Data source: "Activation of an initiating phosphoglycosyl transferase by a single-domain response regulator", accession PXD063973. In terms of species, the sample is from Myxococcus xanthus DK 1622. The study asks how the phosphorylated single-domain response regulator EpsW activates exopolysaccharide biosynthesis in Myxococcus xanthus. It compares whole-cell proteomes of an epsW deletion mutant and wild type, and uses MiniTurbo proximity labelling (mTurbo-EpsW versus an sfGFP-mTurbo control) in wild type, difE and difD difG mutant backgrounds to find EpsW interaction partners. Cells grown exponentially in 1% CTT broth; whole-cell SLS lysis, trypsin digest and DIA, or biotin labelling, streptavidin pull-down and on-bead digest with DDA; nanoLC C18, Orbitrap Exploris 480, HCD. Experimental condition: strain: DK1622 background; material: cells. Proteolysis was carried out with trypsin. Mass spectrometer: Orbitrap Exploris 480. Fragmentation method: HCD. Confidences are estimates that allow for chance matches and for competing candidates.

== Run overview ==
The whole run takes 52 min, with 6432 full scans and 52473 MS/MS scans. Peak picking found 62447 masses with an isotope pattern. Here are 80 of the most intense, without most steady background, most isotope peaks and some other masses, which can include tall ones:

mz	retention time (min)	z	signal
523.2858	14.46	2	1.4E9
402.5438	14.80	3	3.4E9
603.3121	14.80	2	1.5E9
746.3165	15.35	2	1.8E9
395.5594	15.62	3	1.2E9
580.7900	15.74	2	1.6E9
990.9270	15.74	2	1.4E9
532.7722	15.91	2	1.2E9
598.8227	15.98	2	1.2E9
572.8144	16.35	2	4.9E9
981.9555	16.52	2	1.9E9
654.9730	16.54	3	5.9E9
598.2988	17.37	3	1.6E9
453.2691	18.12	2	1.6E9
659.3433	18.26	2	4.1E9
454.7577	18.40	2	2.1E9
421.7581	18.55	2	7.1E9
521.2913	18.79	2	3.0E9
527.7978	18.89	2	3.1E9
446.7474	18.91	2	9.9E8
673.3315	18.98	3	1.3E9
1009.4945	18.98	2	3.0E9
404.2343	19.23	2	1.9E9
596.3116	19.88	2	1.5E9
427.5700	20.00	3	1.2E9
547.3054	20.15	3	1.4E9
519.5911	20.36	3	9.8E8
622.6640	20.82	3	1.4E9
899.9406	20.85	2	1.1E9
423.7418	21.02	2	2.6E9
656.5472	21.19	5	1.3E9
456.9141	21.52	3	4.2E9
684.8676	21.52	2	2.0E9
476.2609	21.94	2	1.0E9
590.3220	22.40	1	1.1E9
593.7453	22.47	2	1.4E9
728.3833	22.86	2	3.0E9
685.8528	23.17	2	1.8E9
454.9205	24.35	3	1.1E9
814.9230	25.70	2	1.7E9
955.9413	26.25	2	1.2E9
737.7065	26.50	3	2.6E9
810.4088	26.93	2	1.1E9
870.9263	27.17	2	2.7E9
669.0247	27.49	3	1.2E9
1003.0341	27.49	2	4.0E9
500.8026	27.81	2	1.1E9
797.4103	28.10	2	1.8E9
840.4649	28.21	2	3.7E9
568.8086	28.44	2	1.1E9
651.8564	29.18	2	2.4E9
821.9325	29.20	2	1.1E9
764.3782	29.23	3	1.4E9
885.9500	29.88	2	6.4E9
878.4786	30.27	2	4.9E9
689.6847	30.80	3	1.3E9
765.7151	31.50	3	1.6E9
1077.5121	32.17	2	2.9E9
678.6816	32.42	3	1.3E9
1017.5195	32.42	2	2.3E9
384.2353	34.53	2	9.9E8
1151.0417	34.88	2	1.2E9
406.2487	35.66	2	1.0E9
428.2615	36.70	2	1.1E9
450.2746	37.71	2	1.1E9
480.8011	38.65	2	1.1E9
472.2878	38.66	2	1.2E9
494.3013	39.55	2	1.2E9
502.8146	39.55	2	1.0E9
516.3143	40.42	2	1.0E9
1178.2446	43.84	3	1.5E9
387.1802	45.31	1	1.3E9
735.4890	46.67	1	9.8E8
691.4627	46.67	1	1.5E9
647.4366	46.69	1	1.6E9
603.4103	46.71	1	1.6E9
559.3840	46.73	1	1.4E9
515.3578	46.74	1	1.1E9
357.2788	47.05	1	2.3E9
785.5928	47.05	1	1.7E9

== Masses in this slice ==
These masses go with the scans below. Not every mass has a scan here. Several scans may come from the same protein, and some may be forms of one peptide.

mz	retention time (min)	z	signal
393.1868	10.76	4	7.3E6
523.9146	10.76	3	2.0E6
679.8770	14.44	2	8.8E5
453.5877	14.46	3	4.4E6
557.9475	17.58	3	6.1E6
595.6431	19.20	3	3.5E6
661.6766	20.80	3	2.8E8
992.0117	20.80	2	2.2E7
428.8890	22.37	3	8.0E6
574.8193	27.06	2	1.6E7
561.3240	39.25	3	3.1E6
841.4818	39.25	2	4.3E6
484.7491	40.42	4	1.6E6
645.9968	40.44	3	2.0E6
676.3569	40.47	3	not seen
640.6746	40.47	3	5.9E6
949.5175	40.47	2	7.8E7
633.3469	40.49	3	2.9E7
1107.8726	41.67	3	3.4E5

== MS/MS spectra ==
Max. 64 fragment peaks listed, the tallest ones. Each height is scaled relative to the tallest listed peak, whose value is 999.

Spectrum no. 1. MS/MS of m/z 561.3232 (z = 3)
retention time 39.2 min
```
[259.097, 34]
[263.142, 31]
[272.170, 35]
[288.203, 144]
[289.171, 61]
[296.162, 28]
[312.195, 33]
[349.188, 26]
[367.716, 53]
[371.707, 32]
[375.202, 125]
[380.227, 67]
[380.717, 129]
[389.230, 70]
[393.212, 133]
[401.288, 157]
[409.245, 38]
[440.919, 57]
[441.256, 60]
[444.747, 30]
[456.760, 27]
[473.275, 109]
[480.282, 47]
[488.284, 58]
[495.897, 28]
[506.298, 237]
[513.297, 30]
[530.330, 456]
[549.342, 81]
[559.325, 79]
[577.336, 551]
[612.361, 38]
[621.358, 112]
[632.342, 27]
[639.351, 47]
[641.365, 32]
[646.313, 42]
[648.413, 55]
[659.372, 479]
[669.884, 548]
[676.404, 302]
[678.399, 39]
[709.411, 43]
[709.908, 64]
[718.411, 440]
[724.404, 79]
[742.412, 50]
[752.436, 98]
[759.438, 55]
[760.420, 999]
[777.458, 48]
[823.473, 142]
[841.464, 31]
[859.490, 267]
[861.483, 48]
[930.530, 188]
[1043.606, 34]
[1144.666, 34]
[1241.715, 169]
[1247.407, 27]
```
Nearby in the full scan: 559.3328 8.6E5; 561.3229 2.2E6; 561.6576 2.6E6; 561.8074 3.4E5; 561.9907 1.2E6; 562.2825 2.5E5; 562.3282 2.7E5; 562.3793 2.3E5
Suggested sequence: FVPPPTLAVTEELLR (0.99)
Fragment annotation:
ion	m/z
y2	288.203
y3	401.288
y4	530.330
y5	659.372
y6	760.420
y6(2+)	380.717
y7	859.490
y8	930.530
y9	1043.606
y10	1144.666
y11	1241.715
y11(2+)	621.358
y12(2+)	669.884
y13(2+)	718.411
b4	441.256
b6	639.351
b7	752.436
b8	823.473
y4-NH3	513.297
y5-H2O	641.365
y6-H2O	742.412
y6-H2O(2+)	371.707
y8-H2O(2+)	456.760
y11-H2O(2+)	612.361
y13-H2O(2+)	709.411
y13-NH3(2+)	709.908
y14-NH3(2+)	759.438
int PPT	296.162
int PPPT	393.212
int PPTL	409.245
int PPTLA	480.282
int PPPTL	506.298
int PPPTLA	577.336

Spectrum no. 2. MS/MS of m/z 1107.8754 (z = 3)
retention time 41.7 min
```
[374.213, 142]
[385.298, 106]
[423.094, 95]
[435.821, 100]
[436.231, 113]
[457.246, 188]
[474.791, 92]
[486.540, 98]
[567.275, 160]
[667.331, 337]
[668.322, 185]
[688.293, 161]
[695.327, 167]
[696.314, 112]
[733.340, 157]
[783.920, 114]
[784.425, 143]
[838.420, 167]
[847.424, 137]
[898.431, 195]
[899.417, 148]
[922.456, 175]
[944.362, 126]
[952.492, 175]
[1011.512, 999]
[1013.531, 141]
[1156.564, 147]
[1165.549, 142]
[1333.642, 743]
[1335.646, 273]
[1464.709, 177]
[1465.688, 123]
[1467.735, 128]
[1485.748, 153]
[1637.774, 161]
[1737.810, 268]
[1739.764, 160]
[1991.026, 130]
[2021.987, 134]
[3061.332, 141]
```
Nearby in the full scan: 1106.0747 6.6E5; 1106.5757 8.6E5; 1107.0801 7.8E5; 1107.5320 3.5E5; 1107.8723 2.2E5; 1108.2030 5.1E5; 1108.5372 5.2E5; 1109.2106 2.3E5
Suggested sequence: KTDGN(deam)GNPILPYLTVTGDMPAGWNLQMFNR (0.65) or KTDGNGN(deam)PILPYLTVTGDMPAGWNLQMFNR (0.15)
These differ only in where the modification sits.
Fragment annotation, assuming the first:
ion	m/z
y3	436.231
y4	567.275
y5	695.327
y7	922.456
y9	1165.549
y11	1333.642
y11(2+)	667.331
y12	1464.709
y15	1737.810
b7	688.293
b9	898.431
b10	1011.512
b14	1485.748
b14-H2O	1467.735
b15-H2O(2+)	783.920
b15-H2O(2+)+i	784.425

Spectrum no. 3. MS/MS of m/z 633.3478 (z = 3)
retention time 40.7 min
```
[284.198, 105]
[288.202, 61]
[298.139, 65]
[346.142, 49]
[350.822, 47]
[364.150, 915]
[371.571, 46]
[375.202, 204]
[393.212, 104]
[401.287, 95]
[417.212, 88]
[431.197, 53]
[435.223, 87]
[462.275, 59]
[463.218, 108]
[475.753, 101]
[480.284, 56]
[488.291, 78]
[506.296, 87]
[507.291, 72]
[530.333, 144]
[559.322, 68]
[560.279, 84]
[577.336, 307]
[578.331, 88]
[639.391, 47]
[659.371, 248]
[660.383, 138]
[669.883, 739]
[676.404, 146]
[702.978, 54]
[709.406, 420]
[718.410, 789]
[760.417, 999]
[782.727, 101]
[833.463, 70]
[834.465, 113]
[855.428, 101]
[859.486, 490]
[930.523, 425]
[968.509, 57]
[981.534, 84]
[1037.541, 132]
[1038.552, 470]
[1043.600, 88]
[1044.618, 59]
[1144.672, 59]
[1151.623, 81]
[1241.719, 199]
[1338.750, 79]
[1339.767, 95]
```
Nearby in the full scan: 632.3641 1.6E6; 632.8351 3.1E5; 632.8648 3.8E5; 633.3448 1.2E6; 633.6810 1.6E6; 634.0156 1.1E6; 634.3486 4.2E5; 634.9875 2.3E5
Relative to scan 1, the neutral mass is about 216.07 Da heavier. The peaks in common include that scan's y5, y6, y7, y8, y9, y11, y12(2+) and y13(2+). Shifted by that mass: that scan's b6 to 855.428 (b8 here), b7 to 968.509 (b9 here).
Suggested sequence: TDFVPPPTLAVTEELLR (0.99)
Fragment annotation:
ion	m/z
y2	288.202
y3	401.287
y4	530.333
y5	659.371
y6	760.417
y7	859.486
y8	930.523
y9	1043.600
y11	1241.719
y12	1338.750
y12(2+)	669.883
y13(2+)	718.410
b3	364.150
b4	463.218
b8	855.428
b9	968.509
y13-H2O(2+)	709.406
b3-H2O	346.142
a4	435.223
int LAV	284.198
int PPPT	393.212
int PPTLA	480.284
int PPPTL	506.296
int PPPTLA	577.336

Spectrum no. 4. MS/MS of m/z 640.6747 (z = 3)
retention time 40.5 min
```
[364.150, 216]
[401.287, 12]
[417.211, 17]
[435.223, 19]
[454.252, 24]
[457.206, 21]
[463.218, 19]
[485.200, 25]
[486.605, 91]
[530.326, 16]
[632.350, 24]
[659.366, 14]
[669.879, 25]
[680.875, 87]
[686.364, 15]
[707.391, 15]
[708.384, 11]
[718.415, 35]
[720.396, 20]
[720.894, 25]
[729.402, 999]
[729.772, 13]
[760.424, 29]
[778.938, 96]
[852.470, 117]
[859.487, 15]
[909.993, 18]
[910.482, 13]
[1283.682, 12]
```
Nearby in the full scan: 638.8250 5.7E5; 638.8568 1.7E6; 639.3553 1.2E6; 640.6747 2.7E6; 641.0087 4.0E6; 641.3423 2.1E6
Suggested sequence: unassigned

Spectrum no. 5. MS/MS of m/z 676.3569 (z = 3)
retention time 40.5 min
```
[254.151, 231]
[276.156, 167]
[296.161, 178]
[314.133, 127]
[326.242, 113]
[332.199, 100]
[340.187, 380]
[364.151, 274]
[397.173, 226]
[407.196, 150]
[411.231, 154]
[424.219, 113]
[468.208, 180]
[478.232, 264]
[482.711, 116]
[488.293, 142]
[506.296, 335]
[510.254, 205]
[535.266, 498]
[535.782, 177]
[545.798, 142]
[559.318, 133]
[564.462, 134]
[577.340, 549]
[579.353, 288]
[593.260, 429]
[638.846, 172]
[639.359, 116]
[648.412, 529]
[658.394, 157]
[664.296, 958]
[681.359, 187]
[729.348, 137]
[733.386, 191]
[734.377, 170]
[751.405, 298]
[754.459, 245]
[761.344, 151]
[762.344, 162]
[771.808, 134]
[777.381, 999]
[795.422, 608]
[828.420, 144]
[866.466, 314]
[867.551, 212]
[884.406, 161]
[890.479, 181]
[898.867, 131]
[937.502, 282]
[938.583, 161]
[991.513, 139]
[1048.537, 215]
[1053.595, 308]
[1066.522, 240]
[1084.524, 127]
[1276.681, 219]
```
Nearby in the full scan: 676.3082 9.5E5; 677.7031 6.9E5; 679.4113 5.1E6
Suggested sequence: QLPSEPVPLEAAFLSIC(cam)R (0.90)
Fragment annotation:
ion	m/z
y4	535.266
y6	795.422
y7	866.466
y8	937.502
y11	1276.681
y11(2+)	638.846
b7	751.405
y9-H2O	1048.537
b7-H2O	733.386
b7-NH3	734.377
int AFL	332.199
int PLE	340.187

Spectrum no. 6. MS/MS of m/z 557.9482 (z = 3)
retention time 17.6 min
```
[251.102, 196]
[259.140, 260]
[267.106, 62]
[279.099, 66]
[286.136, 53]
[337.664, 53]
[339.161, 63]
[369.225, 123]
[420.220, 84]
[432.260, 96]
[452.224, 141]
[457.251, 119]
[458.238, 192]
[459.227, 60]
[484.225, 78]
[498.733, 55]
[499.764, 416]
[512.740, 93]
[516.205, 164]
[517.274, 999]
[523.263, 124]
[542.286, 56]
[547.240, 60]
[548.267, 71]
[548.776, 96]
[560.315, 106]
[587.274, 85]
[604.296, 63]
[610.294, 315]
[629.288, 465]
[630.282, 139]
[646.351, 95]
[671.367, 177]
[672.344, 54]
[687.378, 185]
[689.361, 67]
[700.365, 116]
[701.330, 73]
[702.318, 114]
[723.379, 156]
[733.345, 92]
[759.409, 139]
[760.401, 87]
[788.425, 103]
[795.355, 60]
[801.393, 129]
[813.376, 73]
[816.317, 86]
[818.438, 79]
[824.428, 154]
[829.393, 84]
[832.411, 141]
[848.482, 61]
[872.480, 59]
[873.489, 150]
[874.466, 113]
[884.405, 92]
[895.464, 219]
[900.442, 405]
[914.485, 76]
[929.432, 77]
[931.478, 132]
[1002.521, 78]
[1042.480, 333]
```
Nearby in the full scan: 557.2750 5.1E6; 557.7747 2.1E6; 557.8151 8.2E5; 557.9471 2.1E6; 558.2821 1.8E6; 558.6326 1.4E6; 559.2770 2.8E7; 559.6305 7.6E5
Suggested sequence: RDDEIPSATGIPSSAR (0.99)
Fragment annotation:
ion	m/z
y4	420.220
y5	517.274
y5(2+)	259.140
y7	687.378
y8	788.425
b4	516.205
b5	629.288
b7	813.376
b8	884.405
b10	1042.480
b9-H2O(2+)	484.225
b10-H2O(2+)	512.740

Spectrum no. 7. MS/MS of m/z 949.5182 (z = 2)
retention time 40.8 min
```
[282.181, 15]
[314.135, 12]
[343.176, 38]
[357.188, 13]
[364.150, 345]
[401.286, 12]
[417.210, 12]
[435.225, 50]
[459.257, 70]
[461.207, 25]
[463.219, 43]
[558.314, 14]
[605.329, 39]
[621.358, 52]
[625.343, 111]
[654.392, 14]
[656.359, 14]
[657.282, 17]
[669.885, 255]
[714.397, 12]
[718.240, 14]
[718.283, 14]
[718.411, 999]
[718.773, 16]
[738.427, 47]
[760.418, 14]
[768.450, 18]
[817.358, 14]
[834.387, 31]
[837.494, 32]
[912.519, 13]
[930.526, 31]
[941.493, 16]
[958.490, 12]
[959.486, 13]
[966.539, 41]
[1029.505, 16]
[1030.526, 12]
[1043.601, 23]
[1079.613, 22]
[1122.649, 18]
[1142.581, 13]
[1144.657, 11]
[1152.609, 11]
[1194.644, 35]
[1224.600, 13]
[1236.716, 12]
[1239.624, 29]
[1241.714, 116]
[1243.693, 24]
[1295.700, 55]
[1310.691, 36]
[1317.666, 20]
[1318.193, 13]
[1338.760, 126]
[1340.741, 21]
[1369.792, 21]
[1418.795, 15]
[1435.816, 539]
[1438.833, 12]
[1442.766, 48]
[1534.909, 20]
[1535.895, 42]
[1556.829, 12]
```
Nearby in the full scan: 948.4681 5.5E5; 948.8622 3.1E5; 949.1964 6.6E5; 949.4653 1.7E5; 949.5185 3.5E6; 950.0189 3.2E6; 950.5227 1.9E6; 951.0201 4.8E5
Same neutral mass as scan 3, in a different charge state and at about the same time. The peaks in common include scan 3's y3, y6, y8, y9, y11, y12, y12(2+) and y13(2+).
Suggested sequence: TDFVPPPTLAVTEELLR (0.99)
Fragment annotation:
ion	m/z
y3	401.286
y6	760.418
y8	930.526
y9	1043.601
y10	1144.657
y11	1241.714
y11(2+)	621.358
y12	1338.760
y12(2+)	669.885
y13	1435.816
y13(2+)	718.411
b3	364.150
b4	463.219
y8-H2O	912.519
y13-NH3	1418.795
a4	435.225

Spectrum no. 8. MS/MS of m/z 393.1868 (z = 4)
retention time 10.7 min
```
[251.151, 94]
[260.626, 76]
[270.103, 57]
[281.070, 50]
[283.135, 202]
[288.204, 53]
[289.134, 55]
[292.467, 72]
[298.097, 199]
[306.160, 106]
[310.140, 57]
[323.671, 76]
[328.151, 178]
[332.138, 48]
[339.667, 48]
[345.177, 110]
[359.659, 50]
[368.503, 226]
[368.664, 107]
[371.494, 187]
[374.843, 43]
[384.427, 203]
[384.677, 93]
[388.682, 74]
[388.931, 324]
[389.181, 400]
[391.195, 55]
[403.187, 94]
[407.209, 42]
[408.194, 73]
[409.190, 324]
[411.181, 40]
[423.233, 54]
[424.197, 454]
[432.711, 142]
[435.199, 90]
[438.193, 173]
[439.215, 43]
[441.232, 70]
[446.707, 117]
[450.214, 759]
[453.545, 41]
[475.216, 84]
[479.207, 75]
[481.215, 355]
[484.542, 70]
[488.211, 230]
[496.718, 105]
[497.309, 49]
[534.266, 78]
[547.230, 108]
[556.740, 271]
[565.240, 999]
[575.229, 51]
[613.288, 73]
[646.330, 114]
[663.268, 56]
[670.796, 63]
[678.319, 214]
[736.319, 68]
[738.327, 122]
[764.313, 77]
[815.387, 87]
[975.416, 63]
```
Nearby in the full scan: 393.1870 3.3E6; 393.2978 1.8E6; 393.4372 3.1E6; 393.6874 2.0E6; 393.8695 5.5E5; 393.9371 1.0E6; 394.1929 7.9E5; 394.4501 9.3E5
Suggested sequence: KTDLHC(cam)HLDGSMR (0.99)
Fragment annotation:
ion	m/z
y2	306.160
y4	450.214
y5	565.240
y6	678.319
y6(2+)	339.667
y7	815.387
y7(2+)	408.194
y8	975.416
y8(2+)	488.211
y9(2+)	556.740
y9(3+)	371.494
y10(2+)	613.288
y10(3+)	409.190
y11(2+)	670.796
y12(3+)	481.215
b3	345.177
b7(2+)	446.707
y2-NH3	289.134
y5-H2O	547.230
y8-H2O(2+)	479.207
b3-NH3	328.151
b4-NH3	441.232
b6-NH3	738.327
b7-NH3(2+)	438.193
prec-H2O(4+)	388.682
prec-NH3(4+)	388.931
int LH	251.151
int HC(cam)-CO	270.103
int HC(cam)	298.097
int LHC(cam)	411.181
prec-NH3(4+)+i	389.181

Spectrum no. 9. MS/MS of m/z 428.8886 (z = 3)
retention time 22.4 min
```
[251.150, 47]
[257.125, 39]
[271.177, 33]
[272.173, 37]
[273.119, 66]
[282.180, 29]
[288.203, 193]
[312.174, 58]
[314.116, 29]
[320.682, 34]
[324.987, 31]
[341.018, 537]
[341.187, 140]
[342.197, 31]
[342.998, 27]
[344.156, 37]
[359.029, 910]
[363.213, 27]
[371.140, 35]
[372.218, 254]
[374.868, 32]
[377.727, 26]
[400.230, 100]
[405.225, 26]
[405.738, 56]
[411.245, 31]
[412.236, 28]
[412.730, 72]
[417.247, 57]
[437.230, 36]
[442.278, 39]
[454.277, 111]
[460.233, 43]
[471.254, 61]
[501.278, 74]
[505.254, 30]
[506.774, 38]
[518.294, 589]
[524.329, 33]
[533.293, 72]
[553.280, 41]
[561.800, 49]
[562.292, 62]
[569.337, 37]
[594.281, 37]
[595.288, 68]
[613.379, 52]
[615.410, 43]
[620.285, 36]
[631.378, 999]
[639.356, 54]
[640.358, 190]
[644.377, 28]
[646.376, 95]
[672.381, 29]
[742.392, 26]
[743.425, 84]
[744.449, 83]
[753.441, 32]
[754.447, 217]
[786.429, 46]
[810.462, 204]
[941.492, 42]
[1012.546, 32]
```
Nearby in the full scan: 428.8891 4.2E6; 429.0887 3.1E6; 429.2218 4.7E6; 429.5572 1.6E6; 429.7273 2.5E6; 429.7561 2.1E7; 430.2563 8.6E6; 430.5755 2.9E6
Suggested sequence: SGQAMGLWLHGK (0.99)
Fragment annotation:
ion	m/z
y4	454.277
y5	640.358
y5(2+)	320.682
y6	753.441
y7	810.462
y7(2+)	405.738
y8	941.492
y8(2+)	471.254
y9	1012.546
y9(2+)	506.774
b3	273.119
b4	344.156
y10-NH3(2+)	562.292
Likely also present: IEAGEFDLVHR [z=3] - y3 411.245, y4 524.329, y5 639.356, y6 786.429

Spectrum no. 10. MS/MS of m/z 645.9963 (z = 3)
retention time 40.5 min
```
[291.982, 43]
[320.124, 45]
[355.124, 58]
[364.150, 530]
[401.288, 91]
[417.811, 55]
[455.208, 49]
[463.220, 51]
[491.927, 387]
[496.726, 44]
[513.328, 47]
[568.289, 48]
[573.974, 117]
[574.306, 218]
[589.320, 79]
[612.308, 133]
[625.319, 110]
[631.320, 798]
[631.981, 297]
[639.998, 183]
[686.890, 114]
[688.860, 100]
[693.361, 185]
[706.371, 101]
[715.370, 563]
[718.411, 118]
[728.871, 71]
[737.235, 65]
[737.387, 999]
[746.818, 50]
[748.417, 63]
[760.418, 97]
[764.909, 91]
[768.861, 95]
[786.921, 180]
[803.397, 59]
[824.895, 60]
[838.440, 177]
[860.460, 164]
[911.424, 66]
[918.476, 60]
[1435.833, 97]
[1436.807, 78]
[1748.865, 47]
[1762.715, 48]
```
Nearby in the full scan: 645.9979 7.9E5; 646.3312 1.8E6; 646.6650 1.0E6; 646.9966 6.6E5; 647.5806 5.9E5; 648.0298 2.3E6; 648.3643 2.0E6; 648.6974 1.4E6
Suggested sequence: TDFVPPPTLAVTEELLR with a calcium ion in place of two protons (+37.947 Da) (unlocalised) (0.40)
Fragment annotation:
ion	m/z
y3	401.288
y12(2+)	688.860
y13(2+)	737.387
y14(2+)	786.921
y15(2+)	860.460
y15(3+)	573.974
b3	364.150
b4	463.220
y13-NH3(2+)	728.871
prec-H2O(3+)	639.998
y15(3+)+i	574.306

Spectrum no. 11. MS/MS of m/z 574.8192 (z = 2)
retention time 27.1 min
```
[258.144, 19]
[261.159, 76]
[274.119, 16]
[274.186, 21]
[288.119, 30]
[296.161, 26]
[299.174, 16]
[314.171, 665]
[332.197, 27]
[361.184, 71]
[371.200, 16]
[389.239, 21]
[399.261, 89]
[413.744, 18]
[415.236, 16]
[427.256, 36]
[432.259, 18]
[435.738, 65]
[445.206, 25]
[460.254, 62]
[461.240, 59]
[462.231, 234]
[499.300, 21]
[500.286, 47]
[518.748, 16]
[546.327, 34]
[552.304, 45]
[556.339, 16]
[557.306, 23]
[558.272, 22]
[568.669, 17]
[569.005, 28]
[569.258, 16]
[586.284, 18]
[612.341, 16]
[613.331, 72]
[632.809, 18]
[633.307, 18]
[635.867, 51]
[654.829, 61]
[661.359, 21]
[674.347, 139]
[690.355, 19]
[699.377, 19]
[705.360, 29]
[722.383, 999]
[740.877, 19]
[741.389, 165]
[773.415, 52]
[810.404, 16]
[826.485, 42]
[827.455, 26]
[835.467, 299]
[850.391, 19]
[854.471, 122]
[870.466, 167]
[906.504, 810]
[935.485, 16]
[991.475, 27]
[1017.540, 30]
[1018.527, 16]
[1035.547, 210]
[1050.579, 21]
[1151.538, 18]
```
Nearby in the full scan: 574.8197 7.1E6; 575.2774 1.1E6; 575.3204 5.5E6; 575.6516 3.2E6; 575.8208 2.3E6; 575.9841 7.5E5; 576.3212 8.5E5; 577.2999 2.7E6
Suggested sequence: IEAIFITEGR (0.99)
Fragment annotation:
ion	m/z
y3	361.184
y4	462.231
y6	722.383
y7	835.467
y8	906.504
y9	1035.547
b3	314.171
b4	427.256
y4-NH3	445.206
y5-H2O	557.306
y6-NH3	705.360
y9-H2O	1017.540
y9-NH3	1018.527
b3-H2O	296.161
a4	399.261
int IF	261.159
int TEG	288.119
int AIF	332.197
int EAIF	461.240

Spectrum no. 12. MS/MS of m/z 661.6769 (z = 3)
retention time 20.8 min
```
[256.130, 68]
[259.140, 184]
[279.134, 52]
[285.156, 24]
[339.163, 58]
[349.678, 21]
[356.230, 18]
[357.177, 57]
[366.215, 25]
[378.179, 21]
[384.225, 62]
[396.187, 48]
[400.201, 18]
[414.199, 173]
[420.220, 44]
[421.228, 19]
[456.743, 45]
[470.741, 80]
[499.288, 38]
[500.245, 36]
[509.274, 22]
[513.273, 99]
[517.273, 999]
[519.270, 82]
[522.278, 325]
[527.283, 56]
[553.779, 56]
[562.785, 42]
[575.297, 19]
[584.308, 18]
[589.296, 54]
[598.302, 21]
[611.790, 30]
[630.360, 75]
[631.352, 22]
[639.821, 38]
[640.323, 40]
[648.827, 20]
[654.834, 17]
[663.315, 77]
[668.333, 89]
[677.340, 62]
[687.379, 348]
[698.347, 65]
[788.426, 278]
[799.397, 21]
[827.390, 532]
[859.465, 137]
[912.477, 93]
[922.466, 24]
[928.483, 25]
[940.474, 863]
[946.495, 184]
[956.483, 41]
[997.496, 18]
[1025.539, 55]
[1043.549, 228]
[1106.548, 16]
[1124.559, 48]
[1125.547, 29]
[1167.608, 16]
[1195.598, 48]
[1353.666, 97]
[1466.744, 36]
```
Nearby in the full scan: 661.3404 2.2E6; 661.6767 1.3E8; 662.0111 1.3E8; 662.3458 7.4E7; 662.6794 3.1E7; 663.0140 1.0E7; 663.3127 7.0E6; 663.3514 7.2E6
Compared with scan 6, this peptide measures about 311.19 Da heavier. Shared peaks include scan 6's y4, y5, y5(2+), y7 and y8. Moved by the same mass: scan 6's b4 to 827.390 (b7 here), b5 to 940.474 (b8 here), b7 to 1124.559 (b10 here), b8 to 1195.598 (b11 here), b10 to 1353.666 (b13 here).
Suggested sequence: PTIRDDEIPSATGIPSSAR (0.99)
Fragment annotation:
ion	m/z
y4	420.220
y5	517.273
y5(2+)	259.140
y6	630.360
y7	687.379
y8	788.426
y9	859.465
y10	946.495
y11	1043.549
y11(2+)	522.278
b6	698.347
b6(2+)	349.678
b7	827.390
b7(2+)	414.199
b8	940.474
b8(2+)	470.741
b9(2+)	519.270
b10	1124.559
b10(2+)	562.785
b11	1195.598
b11(2+)	598.302
b12(2+)	648.827
b13	1353.666
b13(2+)	677.340
b14	1466.744
y5-NH3	500.245
y9-H2O(2+)	421.228
y10-H2O	928.483
y11-H2O	1025.539
y11-H2O(2+)	513.273
b8-H2O	922.466
b10-H2O	1106.548
b10-H2O(2+)	553.779
b11-H2O(2+)	589.296
b12-H2O(2+)	639.821
b13-H2O(2+)	668.333
a7	799.397
a8	912.477
a11	1167.608
int PSA	256.130
int PSAT	357.177
int PSATGI	527.283
b12-H2O(2+)+i	640.323

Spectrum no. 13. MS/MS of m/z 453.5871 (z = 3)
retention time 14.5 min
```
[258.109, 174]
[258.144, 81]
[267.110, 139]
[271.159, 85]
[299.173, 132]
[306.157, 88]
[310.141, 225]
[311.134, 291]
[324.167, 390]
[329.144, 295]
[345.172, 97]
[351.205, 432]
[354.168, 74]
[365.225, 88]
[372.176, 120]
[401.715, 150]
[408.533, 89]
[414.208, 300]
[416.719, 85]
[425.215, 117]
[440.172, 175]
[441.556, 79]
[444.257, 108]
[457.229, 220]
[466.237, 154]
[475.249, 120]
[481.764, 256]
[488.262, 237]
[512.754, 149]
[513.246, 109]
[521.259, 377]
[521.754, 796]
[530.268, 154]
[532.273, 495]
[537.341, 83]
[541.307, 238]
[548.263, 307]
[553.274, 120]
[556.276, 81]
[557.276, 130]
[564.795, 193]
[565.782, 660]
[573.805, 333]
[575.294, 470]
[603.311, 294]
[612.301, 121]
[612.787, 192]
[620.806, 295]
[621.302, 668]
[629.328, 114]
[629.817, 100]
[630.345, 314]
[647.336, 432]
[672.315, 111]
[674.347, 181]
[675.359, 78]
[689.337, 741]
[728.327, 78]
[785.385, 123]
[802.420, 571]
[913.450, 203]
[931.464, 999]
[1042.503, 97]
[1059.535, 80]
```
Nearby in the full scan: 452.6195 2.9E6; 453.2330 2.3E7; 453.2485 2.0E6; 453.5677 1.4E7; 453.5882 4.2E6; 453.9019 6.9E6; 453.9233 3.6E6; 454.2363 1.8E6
Suggested sequence: VLEELKPASSGTK (0.85)
Fragment annotation:
ion	m/z
y7	647.336
y7(2+)	324.167
y11(2+)	573.805
y12(2+)	630.345
y6-H2O	532.273
y7-H2O	629.328
y11-H2O(2+)	564.795
Likely also present: VQAQELNSHFGK [z=3] - b3 299.173, y3 351.205, y4 488.262, b5 556.276, y5 575.294, y6 689.337, y7 802.420, y8 931.464

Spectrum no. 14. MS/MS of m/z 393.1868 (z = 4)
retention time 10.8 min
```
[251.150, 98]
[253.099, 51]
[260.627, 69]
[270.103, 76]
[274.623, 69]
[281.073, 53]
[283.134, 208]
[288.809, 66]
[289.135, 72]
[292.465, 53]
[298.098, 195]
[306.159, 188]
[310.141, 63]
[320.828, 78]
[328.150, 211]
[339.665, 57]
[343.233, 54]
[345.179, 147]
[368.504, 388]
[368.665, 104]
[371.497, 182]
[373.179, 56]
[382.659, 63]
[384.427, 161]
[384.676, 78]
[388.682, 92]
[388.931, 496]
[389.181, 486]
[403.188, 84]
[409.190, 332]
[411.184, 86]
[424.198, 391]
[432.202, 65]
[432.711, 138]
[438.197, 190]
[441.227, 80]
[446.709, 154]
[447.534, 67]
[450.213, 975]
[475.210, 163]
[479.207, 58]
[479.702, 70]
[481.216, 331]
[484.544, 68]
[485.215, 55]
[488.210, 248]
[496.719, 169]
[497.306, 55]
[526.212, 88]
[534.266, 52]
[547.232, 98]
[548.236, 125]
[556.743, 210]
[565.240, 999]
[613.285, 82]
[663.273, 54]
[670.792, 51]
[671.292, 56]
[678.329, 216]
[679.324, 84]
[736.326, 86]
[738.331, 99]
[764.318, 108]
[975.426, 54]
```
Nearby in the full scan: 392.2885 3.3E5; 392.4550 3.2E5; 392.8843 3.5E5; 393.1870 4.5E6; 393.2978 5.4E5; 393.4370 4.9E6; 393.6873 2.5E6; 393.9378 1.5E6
The same precursor as scan 8 and at about the same time. The peaks in common include that scan's y8, y8(2+), y9(2+), y9(3+), y10(2+), y10(3+), y11(2+) and y12(3+).
Suggested sequence: KTDLHC(cam)HLDGSMR (0.99)
Fragment annotation:
ion	m/z
y2	306.159
y4	450.213
y5	565.240
y6	678.329
y6(2+)	339.665
y8	975.426
y8(2+)	488.210
y9(2+)	556.743
y9(3+)	371.497
y10(2+)	613.285
y10(3+)	409.190
y11(2+)	670.792
y11(3+)	447.534
y12(3+)	481.216
b3	345.179
b7(2+)	446.709
y2-NH3	289.135
y4-H2O	432.202
y5-H2O	547.232
y8-H2O(2+)	479.207
y8-NH3(2+)	479.702
y9-NH3(2+)	548.236
b3-NH3	328.150
b4-NH3	441.227
b6-NH3	738.331
b7-NH3(2+)	438.197
prec-H2O(4+)	388.682
prec-NH3(4+)	388.931
int LH	251.150
int HC(cam)-CO	270.103
int HC(cam)	298.098
int LHC(cam)	411.184
int DLHC(cam)	526.212
prec-NH3(4+)+i	389.181
y11(2+)+i	671.292

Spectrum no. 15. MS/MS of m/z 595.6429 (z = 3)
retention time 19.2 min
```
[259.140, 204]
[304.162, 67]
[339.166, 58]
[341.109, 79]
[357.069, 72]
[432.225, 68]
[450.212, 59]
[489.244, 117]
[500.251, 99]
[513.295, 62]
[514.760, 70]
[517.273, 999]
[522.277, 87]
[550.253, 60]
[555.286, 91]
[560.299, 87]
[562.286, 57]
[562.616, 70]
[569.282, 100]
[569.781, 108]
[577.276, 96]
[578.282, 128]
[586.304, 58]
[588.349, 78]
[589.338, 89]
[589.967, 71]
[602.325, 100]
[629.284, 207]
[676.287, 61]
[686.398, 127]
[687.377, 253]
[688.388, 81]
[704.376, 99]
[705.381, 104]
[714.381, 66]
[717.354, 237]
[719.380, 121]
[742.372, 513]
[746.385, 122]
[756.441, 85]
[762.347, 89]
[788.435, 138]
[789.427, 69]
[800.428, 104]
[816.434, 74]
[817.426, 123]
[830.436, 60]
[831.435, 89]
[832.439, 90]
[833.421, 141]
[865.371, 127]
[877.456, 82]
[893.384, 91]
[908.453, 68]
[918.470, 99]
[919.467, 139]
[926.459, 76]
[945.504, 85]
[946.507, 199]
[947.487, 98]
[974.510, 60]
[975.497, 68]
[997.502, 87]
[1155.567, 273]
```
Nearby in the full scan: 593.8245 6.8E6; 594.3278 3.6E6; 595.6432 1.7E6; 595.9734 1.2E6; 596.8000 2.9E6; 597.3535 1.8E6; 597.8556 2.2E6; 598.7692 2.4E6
Compared with scan 6, this peptide measures about 113.08 Da heavier. The peaks in common include that scan's y5, y5(2+), y7 and y8. Moved by the same mass: scan 6's b4 to 629.284 (b5 here), b5 to 742.372 (b6 here), b7 to 926.459 (b8 here), b8 to 997.502 (b9 here), b10 to 1155.567 (b11 here).
Suggested sequence: IRDDEIPSATGIPSSAR (0.99)
Fragment annotation:
ion	m/z
y5	517.273
y5(2+)	259.140
y7	687.377
y8	788.435
y10	946.507
y11(2+)	522.277
b4	500.251
b5	629.284
b6	742.372
b8	926.459
b9	997.502
b11	1155.567
b11(2+)	578.282
b8-H2O	908.453
b11-H2O(2+)	569.282
b11-NH3(2+)	569.781
a6	714.381
prec-NH3(3+)	589.967

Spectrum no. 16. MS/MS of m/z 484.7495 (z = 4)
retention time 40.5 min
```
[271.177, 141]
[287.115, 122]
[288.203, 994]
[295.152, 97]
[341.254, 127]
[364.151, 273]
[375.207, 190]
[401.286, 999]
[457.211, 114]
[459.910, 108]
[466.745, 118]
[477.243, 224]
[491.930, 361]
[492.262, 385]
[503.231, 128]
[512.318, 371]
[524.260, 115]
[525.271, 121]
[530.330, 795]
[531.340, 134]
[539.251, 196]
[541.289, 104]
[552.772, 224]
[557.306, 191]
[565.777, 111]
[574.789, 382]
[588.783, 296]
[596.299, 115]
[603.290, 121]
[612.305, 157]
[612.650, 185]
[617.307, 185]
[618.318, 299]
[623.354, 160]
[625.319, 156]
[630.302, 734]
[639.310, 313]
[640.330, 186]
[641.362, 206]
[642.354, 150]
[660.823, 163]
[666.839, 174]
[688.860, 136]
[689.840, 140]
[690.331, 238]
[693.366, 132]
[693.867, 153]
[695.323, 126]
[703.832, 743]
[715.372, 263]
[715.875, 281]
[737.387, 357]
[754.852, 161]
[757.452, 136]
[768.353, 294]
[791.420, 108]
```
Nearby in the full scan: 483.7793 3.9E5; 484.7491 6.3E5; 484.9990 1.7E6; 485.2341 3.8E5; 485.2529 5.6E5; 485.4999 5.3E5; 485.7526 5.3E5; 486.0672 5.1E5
Compared with scan 7, this peptide measures about 37.95 Da heavier. Shared peaks include that scan's b3 and y3. Shifted by that mass, divided by the ion's charge: that scan's y11(2+) to 640.330, y12(2+) to 688.860, y13(2+) to 737.387.
Suggested sequence: TDFVPPPTLAVTEELLR with a calcium ion in place of two protons (+37.947 Da); the site is not settled (0.90)
Fragment annotation:
ion	m/z
y2	288.203
y3	401.286
y4	530.330
y9(2+)	541.289
y11(2+)	640.330
y12(2+)	688.860
y13(2+)	737.387
b3	364.151
y2-NH3	271.177
y4-H2O	512.318
b6-H2O	639.310

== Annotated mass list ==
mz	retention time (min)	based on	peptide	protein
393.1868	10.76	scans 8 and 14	KTDLHC(cam)HLDGSMR	adenosine deaminase (A0AAE6FXB9)
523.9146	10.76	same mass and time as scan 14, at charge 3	KTDLHC(cam)HLDGSMR	adenosine deaminase (A0AAE6FXB9)
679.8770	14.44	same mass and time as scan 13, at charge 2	VLEELKPASSGTK	dnaG
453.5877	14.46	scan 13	VLEELKPASSGTK	dnaG
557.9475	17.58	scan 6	RDDEIPSATGIPSSAR	adenosine deaminase (A0AAE6FXB9)
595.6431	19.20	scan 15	IRDDEIPSATGIPSSAR	adenosine deaminase (A0AAE6FXB9)
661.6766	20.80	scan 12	PTIRDDEIPSATGIPSSAR	adenosine deaminase (A0AAE6FXB9)
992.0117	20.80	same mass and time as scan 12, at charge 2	PTIRDDEIPSATGIPSSAR	adenosine deaminase (A0AAE6FXB9)
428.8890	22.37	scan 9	SGQAMGLWLHGK	Lipoprotein (Q1D4C0)
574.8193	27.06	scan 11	IEAIFITEGR	Lipoprotein (Q1D4C0)
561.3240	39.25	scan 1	FVPPPTLAVTEELLR	adenosine deaminase (A0AAE6FXB9)
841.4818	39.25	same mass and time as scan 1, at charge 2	FVPPPTLAVTEELLR	adenosine deaminase (A0AAE6FXB9)
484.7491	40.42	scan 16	TDFVPPPTLAVTEELLR with a calcium ion in place of two protons (+37.947 Da); the site is not settled	adenosine deaminase (A0AAE6FXB9)
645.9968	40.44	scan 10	TDFVPPPTLAVTEELLR plus a calcium ion in place of two protons (+37.947 Da), site not determined (only a guess)	adenosine deaminase (A0AAE6FXB9), if the peptide is right
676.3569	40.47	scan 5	QLPSEPVPLEAAFLSIC(cam)R	dnaG
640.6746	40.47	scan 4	no label	-
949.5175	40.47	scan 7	TDFVPPPTLAVTEELLR	adenosine deaminase (A0AAE6FXB9)
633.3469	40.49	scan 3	TDFVPPPTLAVTEELLR	adenosine deaminase (A0AAE6FXB9)
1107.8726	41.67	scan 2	KTDGN(deam)GNPILPYLTVTGDMPAGWNLQMFNR (site uncertain)	Lipoprotein (Q1D4C0)

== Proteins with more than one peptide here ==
- Scans 1, 3, 6, 7, 8, 12, 14, 15 and 16: 6 peptides of adenosine deaminase (BHS09_07510, A0AAE6FXB9). These scans cover residues 2-20, 22-38 and 42-54 of its 386 residues. Scan 10 may belong here too.
- Scans 2, 9 and 11: 3 peptides of Lipoprotein (MXAN_4329, Q1D4C0). These scans cover residues 120-149 and 185-206 of its 211 residues.
- Scans 5 and 13: 2 peptides of DNA primase (dnaG, P50070). These scans cover residues 523-540 and 588-600 of its 606 residues.